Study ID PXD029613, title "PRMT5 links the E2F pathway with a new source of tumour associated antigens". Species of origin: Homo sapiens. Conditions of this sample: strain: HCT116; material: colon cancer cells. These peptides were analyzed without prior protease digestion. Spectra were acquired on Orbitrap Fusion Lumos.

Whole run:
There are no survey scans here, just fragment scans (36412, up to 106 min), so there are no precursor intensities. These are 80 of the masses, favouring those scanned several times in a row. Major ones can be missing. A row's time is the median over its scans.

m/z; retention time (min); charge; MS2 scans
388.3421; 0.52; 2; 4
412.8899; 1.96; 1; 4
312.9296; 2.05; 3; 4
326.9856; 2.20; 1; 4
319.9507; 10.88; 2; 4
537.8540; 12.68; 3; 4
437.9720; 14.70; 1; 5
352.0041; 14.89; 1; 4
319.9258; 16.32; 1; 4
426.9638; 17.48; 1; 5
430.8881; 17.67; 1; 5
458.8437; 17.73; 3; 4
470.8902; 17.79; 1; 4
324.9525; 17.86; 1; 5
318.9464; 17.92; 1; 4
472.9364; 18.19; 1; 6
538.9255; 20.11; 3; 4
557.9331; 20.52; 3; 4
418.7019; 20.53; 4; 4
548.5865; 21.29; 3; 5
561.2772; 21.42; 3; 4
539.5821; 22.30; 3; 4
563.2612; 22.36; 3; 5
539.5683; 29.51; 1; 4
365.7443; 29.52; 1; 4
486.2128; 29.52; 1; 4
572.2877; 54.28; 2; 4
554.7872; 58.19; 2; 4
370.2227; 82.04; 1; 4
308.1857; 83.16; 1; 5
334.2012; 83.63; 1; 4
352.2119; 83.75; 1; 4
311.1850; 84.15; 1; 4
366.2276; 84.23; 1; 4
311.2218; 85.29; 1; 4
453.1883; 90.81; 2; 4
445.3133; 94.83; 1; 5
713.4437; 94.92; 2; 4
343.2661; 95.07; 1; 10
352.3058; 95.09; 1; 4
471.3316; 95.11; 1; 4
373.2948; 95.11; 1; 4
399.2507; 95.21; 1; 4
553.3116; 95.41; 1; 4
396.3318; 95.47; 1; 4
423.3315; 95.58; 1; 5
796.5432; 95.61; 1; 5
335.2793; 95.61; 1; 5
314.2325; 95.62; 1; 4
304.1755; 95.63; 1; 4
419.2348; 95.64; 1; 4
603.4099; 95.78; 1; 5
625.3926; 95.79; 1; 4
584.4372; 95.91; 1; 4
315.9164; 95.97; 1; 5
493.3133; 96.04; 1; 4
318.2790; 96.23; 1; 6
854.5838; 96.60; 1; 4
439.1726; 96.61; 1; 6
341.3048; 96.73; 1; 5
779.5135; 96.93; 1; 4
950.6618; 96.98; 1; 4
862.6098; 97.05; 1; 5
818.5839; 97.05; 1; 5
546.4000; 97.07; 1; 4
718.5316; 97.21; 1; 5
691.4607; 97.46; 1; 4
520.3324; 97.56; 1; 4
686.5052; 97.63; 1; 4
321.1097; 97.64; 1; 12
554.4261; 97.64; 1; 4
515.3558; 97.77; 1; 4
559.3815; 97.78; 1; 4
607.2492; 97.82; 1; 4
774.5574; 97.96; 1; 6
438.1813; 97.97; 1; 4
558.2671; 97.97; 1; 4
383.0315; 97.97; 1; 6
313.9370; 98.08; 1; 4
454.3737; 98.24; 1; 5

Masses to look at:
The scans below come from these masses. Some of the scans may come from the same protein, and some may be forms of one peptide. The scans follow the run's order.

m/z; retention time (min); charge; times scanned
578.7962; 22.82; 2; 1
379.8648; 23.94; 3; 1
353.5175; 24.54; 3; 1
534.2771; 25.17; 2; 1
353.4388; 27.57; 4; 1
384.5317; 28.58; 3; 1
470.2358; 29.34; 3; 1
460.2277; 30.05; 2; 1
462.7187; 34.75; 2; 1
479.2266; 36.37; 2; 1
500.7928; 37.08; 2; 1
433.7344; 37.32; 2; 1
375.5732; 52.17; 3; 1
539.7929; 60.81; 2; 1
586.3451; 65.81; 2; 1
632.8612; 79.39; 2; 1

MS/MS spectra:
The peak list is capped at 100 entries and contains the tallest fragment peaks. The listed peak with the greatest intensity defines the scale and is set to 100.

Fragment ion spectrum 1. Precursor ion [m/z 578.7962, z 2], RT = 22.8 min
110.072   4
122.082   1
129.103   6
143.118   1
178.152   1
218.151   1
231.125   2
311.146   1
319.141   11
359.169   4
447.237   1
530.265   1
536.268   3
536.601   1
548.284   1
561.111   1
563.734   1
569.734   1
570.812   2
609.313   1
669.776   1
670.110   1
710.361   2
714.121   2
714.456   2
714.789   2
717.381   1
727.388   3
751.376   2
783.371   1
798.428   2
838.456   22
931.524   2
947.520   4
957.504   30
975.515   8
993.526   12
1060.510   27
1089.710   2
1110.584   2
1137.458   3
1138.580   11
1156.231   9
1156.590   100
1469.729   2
Ranked matches:
1) RSDHLTKHY (prob. 99%)
Matched peaks: 319.141 [y2], 447.237 [y3], 548.284 [y4], 798.428 [y6], 359.169 [b3], 609.313 [b5], 710.361 [b6], 838.456 [b7], 975.515 [b8], 957.504 [b8-H2O], 947.520 [a8], 1156.590 [precursor], 110.072 [Imm-H]

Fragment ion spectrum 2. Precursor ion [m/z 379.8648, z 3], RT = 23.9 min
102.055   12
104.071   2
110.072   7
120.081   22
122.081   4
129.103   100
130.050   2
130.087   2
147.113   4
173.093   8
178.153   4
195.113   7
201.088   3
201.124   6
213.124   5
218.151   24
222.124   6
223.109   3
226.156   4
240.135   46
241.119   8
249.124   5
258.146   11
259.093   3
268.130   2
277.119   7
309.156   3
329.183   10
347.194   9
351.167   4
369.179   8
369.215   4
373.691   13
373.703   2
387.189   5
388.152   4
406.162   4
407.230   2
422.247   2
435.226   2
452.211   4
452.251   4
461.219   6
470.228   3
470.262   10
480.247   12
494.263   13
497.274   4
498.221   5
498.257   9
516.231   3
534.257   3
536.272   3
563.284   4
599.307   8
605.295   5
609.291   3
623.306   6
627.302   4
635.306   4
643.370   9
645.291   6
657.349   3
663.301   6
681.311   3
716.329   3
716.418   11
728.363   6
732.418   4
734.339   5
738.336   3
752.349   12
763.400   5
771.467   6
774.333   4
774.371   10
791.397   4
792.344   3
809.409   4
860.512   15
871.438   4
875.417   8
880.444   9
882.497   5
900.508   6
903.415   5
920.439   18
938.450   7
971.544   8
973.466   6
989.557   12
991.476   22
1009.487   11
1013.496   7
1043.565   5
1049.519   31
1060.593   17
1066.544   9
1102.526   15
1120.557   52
Ranked matches:
1) KEKEEFEKA (prob. 99%)
Matched peaks: 218.151 [y2], 347.194 [y3], 494.263 [y4], 623.306 [y5], 752.349 [y6], 880.444 [y7], 1009.487 [y8], 258.146 [b2], 791.397 [b6], 920.439 [b7], 201.124 [y2-NH3], 329.183 [y3-H2O], 605.295 [y5-H2O], 734.339 [y6-H2O], 991.476 [y8-H2O], 240.135 [b2-H2O], 241.119 [b2-NH3], 369.215 [b3-NH3], 497.274 [b4-H2O], 498.257 [b4-NH3], 627.302 [b5-NH3], 774.371 [b6-NH3], 903.415 [b7-NH3], 452.211 [b7-NH3++], 763.400 [a6], 369.179 [internal EKE-H2O], 387.189 [internal EKE], 388.152 [internal EEF-H2O], 406.162 [internal EEF], 516.231 [internal EKEE], 534.257 [internal KEEF], 102.055 [Imm-E], 120.081 [Imm-F]

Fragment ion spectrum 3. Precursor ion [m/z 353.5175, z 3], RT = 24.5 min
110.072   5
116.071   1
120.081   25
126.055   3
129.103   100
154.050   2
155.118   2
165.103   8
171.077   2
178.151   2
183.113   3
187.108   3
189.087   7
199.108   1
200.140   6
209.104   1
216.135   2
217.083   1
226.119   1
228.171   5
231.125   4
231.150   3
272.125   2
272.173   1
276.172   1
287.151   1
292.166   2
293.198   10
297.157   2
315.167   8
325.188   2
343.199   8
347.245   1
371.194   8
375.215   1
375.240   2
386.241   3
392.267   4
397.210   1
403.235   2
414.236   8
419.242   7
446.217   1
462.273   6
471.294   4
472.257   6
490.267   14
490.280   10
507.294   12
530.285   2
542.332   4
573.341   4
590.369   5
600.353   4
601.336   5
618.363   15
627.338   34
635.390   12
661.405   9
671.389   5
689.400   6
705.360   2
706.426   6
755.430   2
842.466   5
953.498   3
Ranked matches:
1) SESKHAFRP (prob. 99%)
Matched peaks: 116.071 [y1], 272.173 [y2], 419.242 [y3], 490.280 [y4], 627.338 [y5], 755.430 [y6], 842.466 [y7], 217.083 [b2], 953.498 [y8-H2O], 189.087 [a2], 375.215 [internal AFR], 110.072 [Imm-H], 120.081 [Imm-F]

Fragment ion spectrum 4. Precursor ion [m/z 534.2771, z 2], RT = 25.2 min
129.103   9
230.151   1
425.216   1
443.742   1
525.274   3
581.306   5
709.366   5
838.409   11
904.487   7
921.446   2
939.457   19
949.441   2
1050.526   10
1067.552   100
Ranked matches:
1) KTEQGVSRY (prob. 99%)
Matched peaks: 425.216 [y3], 581.306 [y5], 709.366 [y6], 838.409 [y7], 939.457 [y8], 230.151 [b2], 443.742 [b8++], 921.446 [y8-H2O], 525.274 [precursor-H2O++], 1067.552 [precursor]

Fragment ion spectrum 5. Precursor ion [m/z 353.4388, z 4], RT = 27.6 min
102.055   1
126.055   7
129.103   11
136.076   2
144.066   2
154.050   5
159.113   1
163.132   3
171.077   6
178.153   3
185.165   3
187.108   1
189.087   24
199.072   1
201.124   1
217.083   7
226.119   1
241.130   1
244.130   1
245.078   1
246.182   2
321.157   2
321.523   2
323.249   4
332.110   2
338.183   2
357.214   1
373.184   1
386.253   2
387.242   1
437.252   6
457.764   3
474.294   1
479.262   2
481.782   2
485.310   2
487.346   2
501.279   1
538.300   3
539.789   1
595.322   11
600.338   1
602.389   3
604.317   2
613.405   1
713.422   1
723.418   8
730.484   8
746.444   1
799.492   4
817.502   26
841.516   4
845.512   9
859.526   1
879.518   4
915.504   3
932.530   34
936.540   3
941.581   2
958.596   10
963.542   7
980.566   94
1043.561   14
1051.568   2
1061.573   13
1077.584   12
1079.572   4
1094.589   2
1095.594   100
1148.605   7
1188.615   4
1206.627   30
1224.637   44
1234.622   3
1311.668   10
Ranked matches:
1) VSEDTRKGTVRY (prob. 99%)
Matched peaks: 338.183 [y2], 437.252 [y3], 538.300 [y4], 595.322 [y5], 723.418 [y6], 879.518 [y7], 980.566 [y8], 1095.594 [y9], 1224.637 [y10], 1311.668 [y11], 187.108 [b2], 321.157 [y2-NH3], 963.542 [y8-NH3], 481.782 [y8-H2O++], 1077.584 [y9-H2O], 539.789 [y9-NH3++], 1206.627 [y10-H2O], 159.113 [a2], 189.087 [internal SE-CO], 199.072 [internal SE-H2O], 201.124 [internal TV], 217.083 [internal SE], 245.078 [internal ED], 332.110 [internal SED], 373.184 [internal DTR], 386.253 [internal TRK], 501.279 [internal DTRK], 102.055 [Imm-E], 136.076 [Imm-Y]

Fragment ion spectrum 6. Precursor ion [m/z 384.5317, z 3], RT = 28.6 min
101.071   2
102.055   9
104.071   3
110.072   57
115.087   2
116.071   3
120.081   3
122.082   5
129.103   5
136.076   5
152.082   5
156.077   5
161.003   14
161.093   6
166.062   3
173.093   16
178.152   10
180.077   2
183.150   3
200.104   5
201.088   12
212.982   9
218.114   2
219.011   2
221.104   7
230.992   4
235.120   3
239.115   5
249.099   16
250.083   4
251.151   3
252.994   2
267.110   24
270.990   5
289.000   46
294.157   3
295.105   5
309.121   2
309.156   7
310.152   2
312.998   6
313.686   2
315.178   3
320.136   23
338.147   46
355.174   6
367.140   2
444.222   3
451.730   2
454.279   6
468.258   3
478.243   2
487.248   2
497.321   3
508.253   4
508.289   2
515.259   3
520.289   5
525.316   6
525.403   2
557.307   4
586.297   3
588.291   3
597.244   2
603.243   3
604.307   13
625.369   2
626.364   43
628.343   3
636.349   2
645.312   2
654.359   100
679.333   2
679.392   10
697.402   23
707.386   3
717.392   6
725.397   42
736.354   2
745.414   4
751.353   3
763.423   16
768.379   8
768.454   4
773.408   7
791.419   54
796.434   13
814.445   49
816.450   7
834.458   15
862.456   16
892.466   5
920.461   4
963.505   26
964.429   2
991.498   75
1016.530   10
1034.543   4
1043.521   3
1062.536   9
Ranked matches:
1) AEHPLSRAEAA (prob. 99%)
Matched peaks: 161.093 [y2], 604.307 [y6], 717.392 [y7], 814.445 [y8], 201.088 [b2], 338.147 [b3], 791.419 [b7], 862.456 [b8], 991.498 [b9], 1062.536 [b10], 586.297 [y6-H2O], 796.434 [y8-H2O], 320.136 [b3-H2O], 309.156 [b6-H2O++], 773.408 [b7-H2O], 487.248 [b9-H2O++], 173.093 [a2], 310.152 [a3], 763.423 [a7], 834.458 [a8], 963.505 [a9], 1034.543 [a10], 315.178 [internal SRA], 444.222 [internal SRAE], 454.279 [internal PLSR], 525.316 [internal PLSRA], 654.359 [internal PLSRAE], 102.055 [Imm-E], 110.072 [Imm-H]

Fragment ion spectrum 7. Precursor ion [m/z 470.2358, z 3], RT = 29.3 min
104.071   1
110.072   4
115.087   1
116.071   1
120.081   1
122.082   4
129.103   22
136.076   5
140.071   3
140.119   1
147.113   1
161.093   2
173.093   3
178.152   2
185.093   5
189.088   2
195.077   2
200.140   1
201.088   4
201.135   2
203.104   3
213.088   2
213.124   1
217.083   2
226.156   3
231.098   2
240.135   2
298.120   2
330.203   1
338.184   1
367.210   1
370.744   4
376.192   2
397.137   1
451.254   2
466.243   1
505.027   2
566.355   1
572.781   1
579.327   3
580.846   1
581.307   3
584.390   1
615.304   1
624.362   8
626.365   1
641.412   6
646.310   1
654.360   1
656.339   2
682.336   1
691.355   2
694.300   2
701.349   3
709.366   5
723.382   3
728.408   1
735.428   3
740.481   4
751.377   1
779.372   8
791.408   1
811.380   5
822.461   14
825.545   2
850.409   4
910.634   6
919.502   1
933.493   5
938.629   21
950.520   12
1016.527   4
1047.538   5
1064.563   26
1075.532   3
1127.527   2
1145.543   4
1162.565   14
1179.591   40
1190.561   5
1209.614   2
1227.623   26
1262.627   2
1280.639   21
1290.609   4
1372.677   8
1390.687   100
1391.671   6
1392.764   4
Ranked matches:
1) QTDNQSRLQRY (prob. 99%)
Matched peaks: 338.184 [y2], 466.243 [y3], 579.327 [y4], 735.428 [y5], 822.461 [y6], 950.520 [y7], 1064.563 [y8], 1179.591 [y9], 1280.639 [y10], 1227.623 [b10], 933.493 [y7-NH3], 1047.538 [y8-NH3], 1162.565 [y9-NH3], 1262.627 [y10-H2O], 213.088 [b2-NH3], 1209.614 [b10-H2O], 136.076 [Imm-Y]

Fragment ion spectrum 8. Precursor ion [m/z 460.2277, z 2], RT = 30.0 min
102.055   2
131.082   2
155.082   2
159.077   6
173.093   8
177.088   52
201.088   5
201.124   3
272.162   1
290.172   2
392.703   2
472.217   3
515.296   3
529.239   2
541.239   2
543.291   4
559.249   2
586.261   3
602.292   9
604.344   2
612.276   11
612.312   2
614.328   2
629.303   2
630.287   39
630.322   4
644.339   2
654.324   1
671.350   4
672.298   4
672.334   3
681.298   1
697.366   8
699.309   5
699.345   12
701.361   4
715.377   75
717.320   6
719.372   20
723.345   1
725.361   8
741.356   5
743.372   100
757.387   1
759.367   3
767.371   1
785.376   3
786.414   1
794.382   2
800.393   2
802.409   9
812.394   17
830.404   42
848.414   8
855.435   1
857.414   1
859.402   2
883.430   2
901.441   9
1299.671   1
Ranked matches:
1) AEDRGTLSA (prob. 99%)
Matched peaks: 177.088 [y2], 290.172 [y3], 604.344 [y6], 719.372 [y7], 848.414 [y8], 201.088 [b2], 472.217 [b4], 529.239 [b5], 630.287 [b6], 743.372 [b7], 830.404 [b8], 159.077 [y2-H2O], 272.162 [y3-H2O], 701.361 [y7-H2O], 612.276 [b6-H2O], 725.361 [b7-H2O], 812.394 [b8-H2O], 173.093 [a2], 602.292 [a6], 715.377 [a7], 802.409 [a8], 201.124 [internal LS], 102.055 [Imm-E]

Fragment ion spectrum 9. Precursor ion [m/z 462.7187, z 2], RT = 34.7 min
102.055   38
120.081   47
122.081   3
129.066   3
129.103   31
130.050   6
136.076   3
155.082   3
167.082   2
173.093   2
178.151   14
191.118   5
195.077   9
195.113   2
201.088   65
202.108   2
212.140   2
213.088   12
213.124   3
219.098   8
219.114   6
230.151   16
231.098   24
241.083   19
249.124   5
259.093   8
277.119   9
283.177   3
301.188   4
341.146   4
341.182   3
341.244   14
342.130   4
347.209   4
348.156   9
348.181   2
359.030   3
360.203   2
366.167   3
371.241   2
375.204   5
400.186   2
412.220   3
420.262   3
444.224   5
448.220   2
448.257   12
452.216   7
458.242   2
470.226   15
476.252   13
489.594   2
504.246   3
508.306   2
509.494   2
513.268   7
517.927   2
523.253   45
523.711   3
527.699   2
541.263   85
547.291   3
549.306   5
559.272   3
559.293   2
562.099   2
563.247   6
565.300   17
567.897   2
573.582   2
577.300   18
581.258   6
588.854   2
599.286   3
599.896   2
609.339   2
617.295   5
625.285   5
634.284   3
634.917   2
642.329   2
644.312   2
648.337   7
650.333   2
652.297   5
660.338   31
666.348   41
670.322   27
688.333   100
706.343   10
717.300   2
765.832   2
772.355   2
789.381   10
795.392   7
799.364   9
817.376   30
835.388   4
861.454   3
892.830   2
Ranked matches:
1) EETKAFEA (prob. 99%)
Matched peaks: 219.098 [y2], 366.167 [y3], 565.300 [y5], 666.348 [y6], 795.392 [y7], 259.093 [b2], 559.272 [b5], 706.343 [b6], 835.388 [b7], 201.088 [y2-H2O], 348.156 [y3-H2O], 547.291 [y5-H2O], 648.337 [y6-H2O], 241.083 [b2-H2O], 342.130 [b3-H2O], 470.226 [b4-H2O], 541.263 [b5-H2O], 688.333 [b6-H2O], 817.376 [b7-H2O], 102.055 [a1], 231.098 [a2], 191.118 [internal AF-CO], 212.140 [internal TK-H2O], 219.114 [internal AF], 230.151 [internal TK], 249.124 [internal FE-CO], 277.119 [internal FE], 283.177 [internal TKA-H2O], 301.188 [internal TKA], 347.209 [internal KAF], 448.257 [internal TKAF], 476.252 [internal KAFE], 120.081 [Imm-F]

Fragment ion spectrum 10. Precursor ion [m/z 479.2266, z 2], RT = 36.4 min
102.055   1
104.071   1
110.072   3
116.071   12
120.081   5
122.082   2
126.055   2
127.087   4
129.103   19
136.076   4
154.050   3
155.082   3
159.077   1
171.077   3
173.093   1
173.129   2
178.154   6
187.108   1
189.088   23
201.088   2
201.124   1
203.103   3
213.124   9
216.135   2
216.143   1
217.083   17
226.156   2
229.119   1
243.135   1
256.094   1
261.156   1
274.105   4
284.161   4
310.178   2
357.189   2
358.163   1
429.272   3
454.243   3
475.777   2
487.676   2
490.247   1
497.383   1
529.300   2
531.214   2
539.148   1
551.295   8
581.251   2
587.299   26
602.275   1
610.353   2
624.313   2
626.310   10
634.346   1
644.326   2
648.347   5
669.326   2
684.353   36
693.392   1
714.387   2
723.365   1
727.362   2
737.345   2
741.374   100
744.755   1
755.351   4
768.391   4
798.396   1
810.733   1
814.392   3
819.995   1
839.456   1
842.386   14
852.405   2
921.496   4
Ranked matches:
1) SEGPPRMSP (prob. 99%)
Matched peaks: 116.071 [y1], 203.103 [y2], 490.247 [y4], 587.299 [y5], 684.353 [y6], 741.374 [y7], 217.083 [b2], 274.105 [b3], 624.313 [b6], 755.351 [b7], 842.386 [b8], 723.365 [y7-H2O], 852.405 [y8-H2O], 256.094 [b3-H2O], 737.345 [b7-H2O], 189.088 [a2], 727.362 [a7], 814.392 [a8], 127.087 [internal GP-CO], 155.082 [internal GP], 102.055 [Imm-E]

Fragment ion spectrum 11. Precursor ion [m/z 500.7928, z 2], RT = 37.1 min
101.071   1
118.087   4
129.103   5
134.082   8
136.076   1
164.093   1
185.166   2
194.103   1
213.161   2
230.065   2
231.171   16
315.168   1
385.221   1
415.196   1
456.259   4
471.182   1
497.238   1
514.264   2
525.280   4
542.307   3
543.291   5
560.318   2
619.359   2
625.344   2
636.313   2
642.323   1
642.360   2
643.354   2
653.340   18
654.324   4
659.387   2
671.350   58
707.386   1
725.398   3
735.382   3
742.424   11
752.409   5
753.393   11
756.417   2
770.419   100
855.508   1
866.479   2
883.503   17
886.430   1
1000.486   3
Ranked matches:
1) KQQASQVLV (prob. 99%)
Matched peaks: 118.087 [y1], 231.171 [y2], 385.221 [b3], 456.259 [b4], 543.291 [b5], 671.350 [b6], 770.419 [b7], 883.503 [b8], 213.161 [y2-H2O], 525.280 [b5-H2O], 653.340 [b6-H2O], 654.324 [b6-NH3], 752.409 [b7-H2O], 753.393 [b7-NH3], 866.479 [b8-NH3], 643.354 [a6], 742.424 [a7], 855.508 [a8], 315.168 [internal SQV], 415.196 [internal QQAS], 101.071 [Imm-Q]

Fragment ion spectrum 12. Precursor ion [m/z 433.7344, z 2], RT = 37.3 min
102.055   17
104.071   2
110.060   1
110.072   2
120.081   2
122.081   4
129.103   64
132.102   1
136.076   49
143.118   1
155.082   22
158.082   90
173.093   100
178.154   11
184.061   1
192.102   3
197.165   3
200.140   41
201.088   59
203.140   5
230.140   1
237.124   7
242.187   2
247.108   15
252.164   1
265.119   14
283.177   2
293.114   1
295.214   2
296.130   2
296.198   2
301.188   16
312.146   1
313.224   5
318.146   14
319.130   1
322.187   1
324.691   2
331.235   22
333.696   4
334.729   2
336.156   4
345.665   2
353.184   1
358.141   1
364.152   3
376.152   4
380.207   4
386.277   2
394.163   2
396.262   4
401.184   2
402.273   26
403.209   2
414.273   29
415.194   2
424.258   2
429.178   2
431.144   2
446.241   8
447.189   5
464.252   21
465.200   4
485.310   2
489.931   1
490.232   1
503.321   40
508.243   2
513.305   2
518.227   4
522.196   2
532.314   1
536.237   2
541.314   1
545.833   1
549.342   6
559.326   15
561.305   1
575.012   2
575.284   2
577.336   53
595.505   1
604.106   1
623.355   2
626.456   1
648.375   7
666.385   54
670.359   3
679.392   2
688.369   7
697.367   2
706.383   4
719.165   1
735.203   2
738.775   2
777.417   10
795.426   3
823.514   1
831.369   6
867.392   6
Ranked matches:
1) AEYTAKIA (prob. 99%)
Matched peaks: 203.140 [y2], 331.235 [y3], 402.273 [y4], 503.321 [y5], 252.164 [y5++], 666.385 [y6], 333.696 [y6++], 795.426 [y7], 201.088 [b2], 364.152 [b3], 465.200 [b4], 536.237 [b5], 777.417 [b7], 313.224 [y3-H2O], 485.310 [y5-H2O], 648.375 [y6-H2O], 324.691 [y6-H2O++], 447.189 [b4-H2O], 518.227 [b5-H2O], 380.207 [b7-H2O++], 173.093 [a2], 336.156 [a3], 508.243 [a5], 200.140 [internal AK], 237.124 [internal YT-CO], 242.187 [internal KI], 247.108 [internal YT-H2O], 265.119 [internal YT], 283.177 [internal TAK-H2O], 293.114 [internal EY], 301.188 [internal TAK], 376.152 [internal EYT-H2O], 394.163 [internal EYT], 414.273 [internal TAKI], 464.252 [internal YTAK], 102.055 [Imm-E], 136.076 [Imm-Y]

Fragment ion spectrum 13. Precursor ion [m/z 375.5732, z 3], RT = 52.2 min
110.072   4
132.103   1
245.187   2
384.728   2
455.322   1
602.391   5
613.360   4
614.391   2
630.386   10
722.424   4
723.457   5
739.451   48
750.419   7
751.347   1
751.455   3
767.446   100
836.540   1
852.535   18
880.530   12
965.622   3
Ranked matches:
1) RRGIFHIIL (prob. 99%)
Matched peaks: 132.103 [y1], 245.187 [y2], 630.386 [b5], 767.446 [b6], 880.530 [b7], 613.360 [b5-NH3], 750.419 [b6-NH3], 602.391 [a5], 739.451 [a6], 852.535 [a7], 110.072 [Imm-H]

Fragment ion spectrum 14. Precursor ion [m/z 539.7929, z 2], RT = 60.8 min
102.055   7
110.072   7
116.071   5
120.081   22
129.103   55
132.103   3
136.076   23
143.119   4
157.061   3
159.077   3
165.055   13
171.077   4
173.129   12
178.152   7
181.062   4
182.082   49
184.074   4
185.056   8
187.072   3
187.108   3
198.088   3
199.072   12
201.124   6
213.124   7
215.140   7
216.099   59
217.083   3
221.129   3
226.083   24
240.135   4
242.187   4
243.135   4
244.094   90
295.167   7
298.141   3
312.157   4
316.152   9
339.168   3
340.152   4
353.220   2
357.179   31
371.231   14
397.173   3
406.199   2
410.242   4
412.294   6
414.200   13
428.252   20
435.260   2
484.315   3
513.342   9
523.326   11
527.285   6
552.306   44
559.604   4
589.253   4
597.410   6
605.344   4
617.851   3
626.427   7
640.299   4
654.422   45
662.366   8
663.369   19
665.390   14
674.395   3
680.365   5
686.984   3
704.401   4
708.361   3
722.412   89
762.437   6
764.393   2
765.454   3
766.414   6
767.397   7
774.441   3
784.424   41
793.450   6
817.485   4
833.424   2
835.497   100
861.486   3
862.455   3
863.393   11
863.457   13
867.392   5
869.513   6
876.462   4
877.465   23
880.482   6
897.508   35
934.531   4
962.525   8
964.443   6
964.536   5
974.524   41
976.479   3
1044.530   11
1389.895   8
Ranked matches:
1) NELGIKELY (prob. 99%)
Matched peaks: 182.082 [y1], 295.167 [y2], 552.306 [y4], 665.390 [y5], 722.412 [y6], 835.497 [y7], 964.536 [y8], 244.094 [b2], 357.179 [b3], 414.200 [b4], 527.285 [b5], 784.424 [b7], 897.508 [b8], 406.199 [y3-H2O], 704.401 [y6-H2O], 817.485 [y7-H2O], 226.083 [b2-H2O], 339.168 [b3-H2O], 340.152 [b3-NH3], 397.173 [b4-NH3], 766.414 [b7-H2O], 767.397 [b7-NH3], 880.482 [b8-NH3], 216.099 [a2], 869.513 [a8], 215.140 [internal EL-CO], 242.187 [internal IK], 243.135 [internal EL], 353.220 [internal IKE-H2O], 371.231 [internal IKE], 412.294 [internal LGIK], 428.252 [internal GIKE], 484.315 [internal IKEL], 102.055 [Imm-E], 136.076 [Imm-Y]

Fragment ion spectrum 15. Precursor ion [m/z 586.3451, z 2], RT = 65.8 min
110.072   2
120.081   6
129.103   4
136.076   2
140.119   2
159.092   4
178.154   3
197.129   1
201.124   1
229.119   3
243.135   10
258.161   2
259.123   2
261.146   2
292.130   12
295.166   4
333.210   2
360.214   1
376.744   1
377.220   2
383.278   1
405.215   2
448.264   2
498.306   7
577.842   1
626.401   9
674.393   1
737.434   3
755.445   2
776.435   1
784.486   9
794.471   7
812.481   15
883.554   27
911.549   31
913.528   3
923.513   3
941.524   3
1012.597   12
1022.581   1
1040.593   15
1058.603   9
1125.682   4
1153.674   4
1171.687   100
Ranked matches:
1) RLLDKWVEL (prob. 99%)
Matched peaks: 261.146 [y2], 360.214 [y3], 674.393 [y5], 383.278 [b3], 498.306 [b4], 626.401 [b5], 812.481 [b6], 911.549 [b7], 1040.593 [b8], 243.135 [y2-H2O], 794.471 [b6-H2O], 1022.581 [b8-H2O], 784.486 [a6], 883.554 [a7], 1012.597 [a8], 1171.687 [precursor], 159.092 [Imm-W]

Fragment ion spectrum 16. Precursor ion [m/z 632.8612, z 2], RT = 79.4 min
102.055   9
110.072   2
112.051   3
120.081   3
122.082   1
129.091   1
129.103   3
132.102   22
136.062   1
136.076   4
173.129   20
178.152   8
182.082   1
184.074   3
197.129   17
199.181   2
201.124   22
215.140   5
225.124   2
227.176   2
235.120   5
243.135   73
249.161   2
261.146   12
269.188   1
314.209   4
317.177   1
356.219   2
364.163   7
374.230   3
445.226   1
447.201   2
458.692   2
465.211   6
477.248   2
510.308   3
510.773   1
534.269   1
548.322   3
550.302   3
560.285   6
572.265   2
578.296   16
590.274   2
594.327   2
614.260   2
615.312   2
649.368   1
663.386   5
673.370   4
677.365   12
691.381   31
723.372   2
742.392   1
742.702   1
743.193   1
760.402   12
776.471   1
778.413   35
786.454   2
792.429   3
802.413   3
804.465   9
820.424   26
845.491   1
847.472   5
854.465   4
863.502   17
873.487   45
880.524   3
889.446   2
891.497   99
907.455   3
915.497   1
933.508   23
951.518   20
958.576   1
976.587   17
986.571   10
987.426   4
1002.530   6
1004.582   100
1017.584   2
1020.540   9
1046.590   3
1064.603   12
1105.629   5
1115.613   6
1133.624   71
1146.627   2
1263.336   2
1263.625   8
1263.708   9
Ranked matches:
1) SLLPHETLLEI (prob. 99%)
Matched peaks: 132.102 [y1], 261.146 [y2], 374.230 [y3], 854.465 [y7], 951.518 [y8], 1064.603 [y9], 201.124 [b2], 314.209 [b3], 548.322 [b5], 677.365 [b6], 778.413 [b7], 891.497 [b8], 1004.582 [b9], 1133.624 [b10], 243.135 [y2-H2O], 356.219 [y3-H2O], 933.508 [y8-H2O], 1046.590 [y9-H2O], 760.402 [b7-H2O], 873.487 [b8-H2O], 986.571 [b9-H2O], 1115.613 [b10-H2O], 173.129 [a2], 649.368 [a6], 863.502 [a8], 976.587 [a9], 1105.629 [a10], 197.129 [internal TL-H2O], 199.181 [internal LL-CO], 215.140 [internal TL], 227.176 [internal LL], 235.120 [internal PH], 364.163 [internal PHE], 465.211 [internal PHET], 477.248 [internal LPHE], 578.296 [internal PHETL], 691.381 [internal PHETLL], 102.055 [Imm-E], 110.072 [Imm-H]

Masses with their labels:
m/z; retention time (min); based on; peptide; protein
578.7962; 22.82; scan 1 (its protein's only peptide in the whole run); RSDHLTKHY; SP2 (rests on one peptide)
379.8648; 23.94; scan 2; KEKEEFEKA; UTP6
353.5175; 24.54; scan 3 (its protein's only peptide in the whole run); SESKHAFRP; PLEKHA1 (rests on one peptide)
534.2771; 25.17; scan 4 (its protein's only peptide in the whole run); KTEQGVSRY; PTPRU (rests on one peptide)
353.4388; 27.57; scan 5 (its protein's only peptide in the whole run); VSEDTRKGTVRY; NPLOC4 (rests on one peptide)
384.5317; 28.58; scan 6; AEHPLSRAEAA; URB1
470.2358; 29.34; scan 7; QTDNQSRLQRY; NUP133
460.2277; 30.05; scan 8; AEDRGTLSA; NOP14
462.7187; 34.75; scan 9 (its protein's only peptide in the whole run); EETKAFEA; FNDC3A (rests on one peptide)
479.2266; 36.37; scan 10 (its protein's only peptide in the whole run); SEGPPRMSP; ATXN2 (rests on one peptide)
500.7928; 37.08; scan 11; KQQASQVLV; PROS1
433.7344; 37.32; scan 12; AEYTAKIA; EZR
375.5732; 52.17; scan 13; RRGIFHIIL; URB1
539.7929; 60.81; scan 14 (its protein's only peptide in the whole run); NELGIKELY; COBL (rests on one peptide)
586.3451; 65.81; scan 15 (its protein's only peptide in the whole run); RLLDKWVEL; MAPKBP1 (rests on one peptide)
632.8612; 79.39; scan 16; SLLPHETLLEI; PDP1

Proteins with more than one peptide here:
- Scans 6 and 13: 2 peptides of Nucleolar pre-ribosomal-associated protein 1 (URB1, O60287). These scans cover residues 1807-1815 and 2109-2119 of its 2271 residues.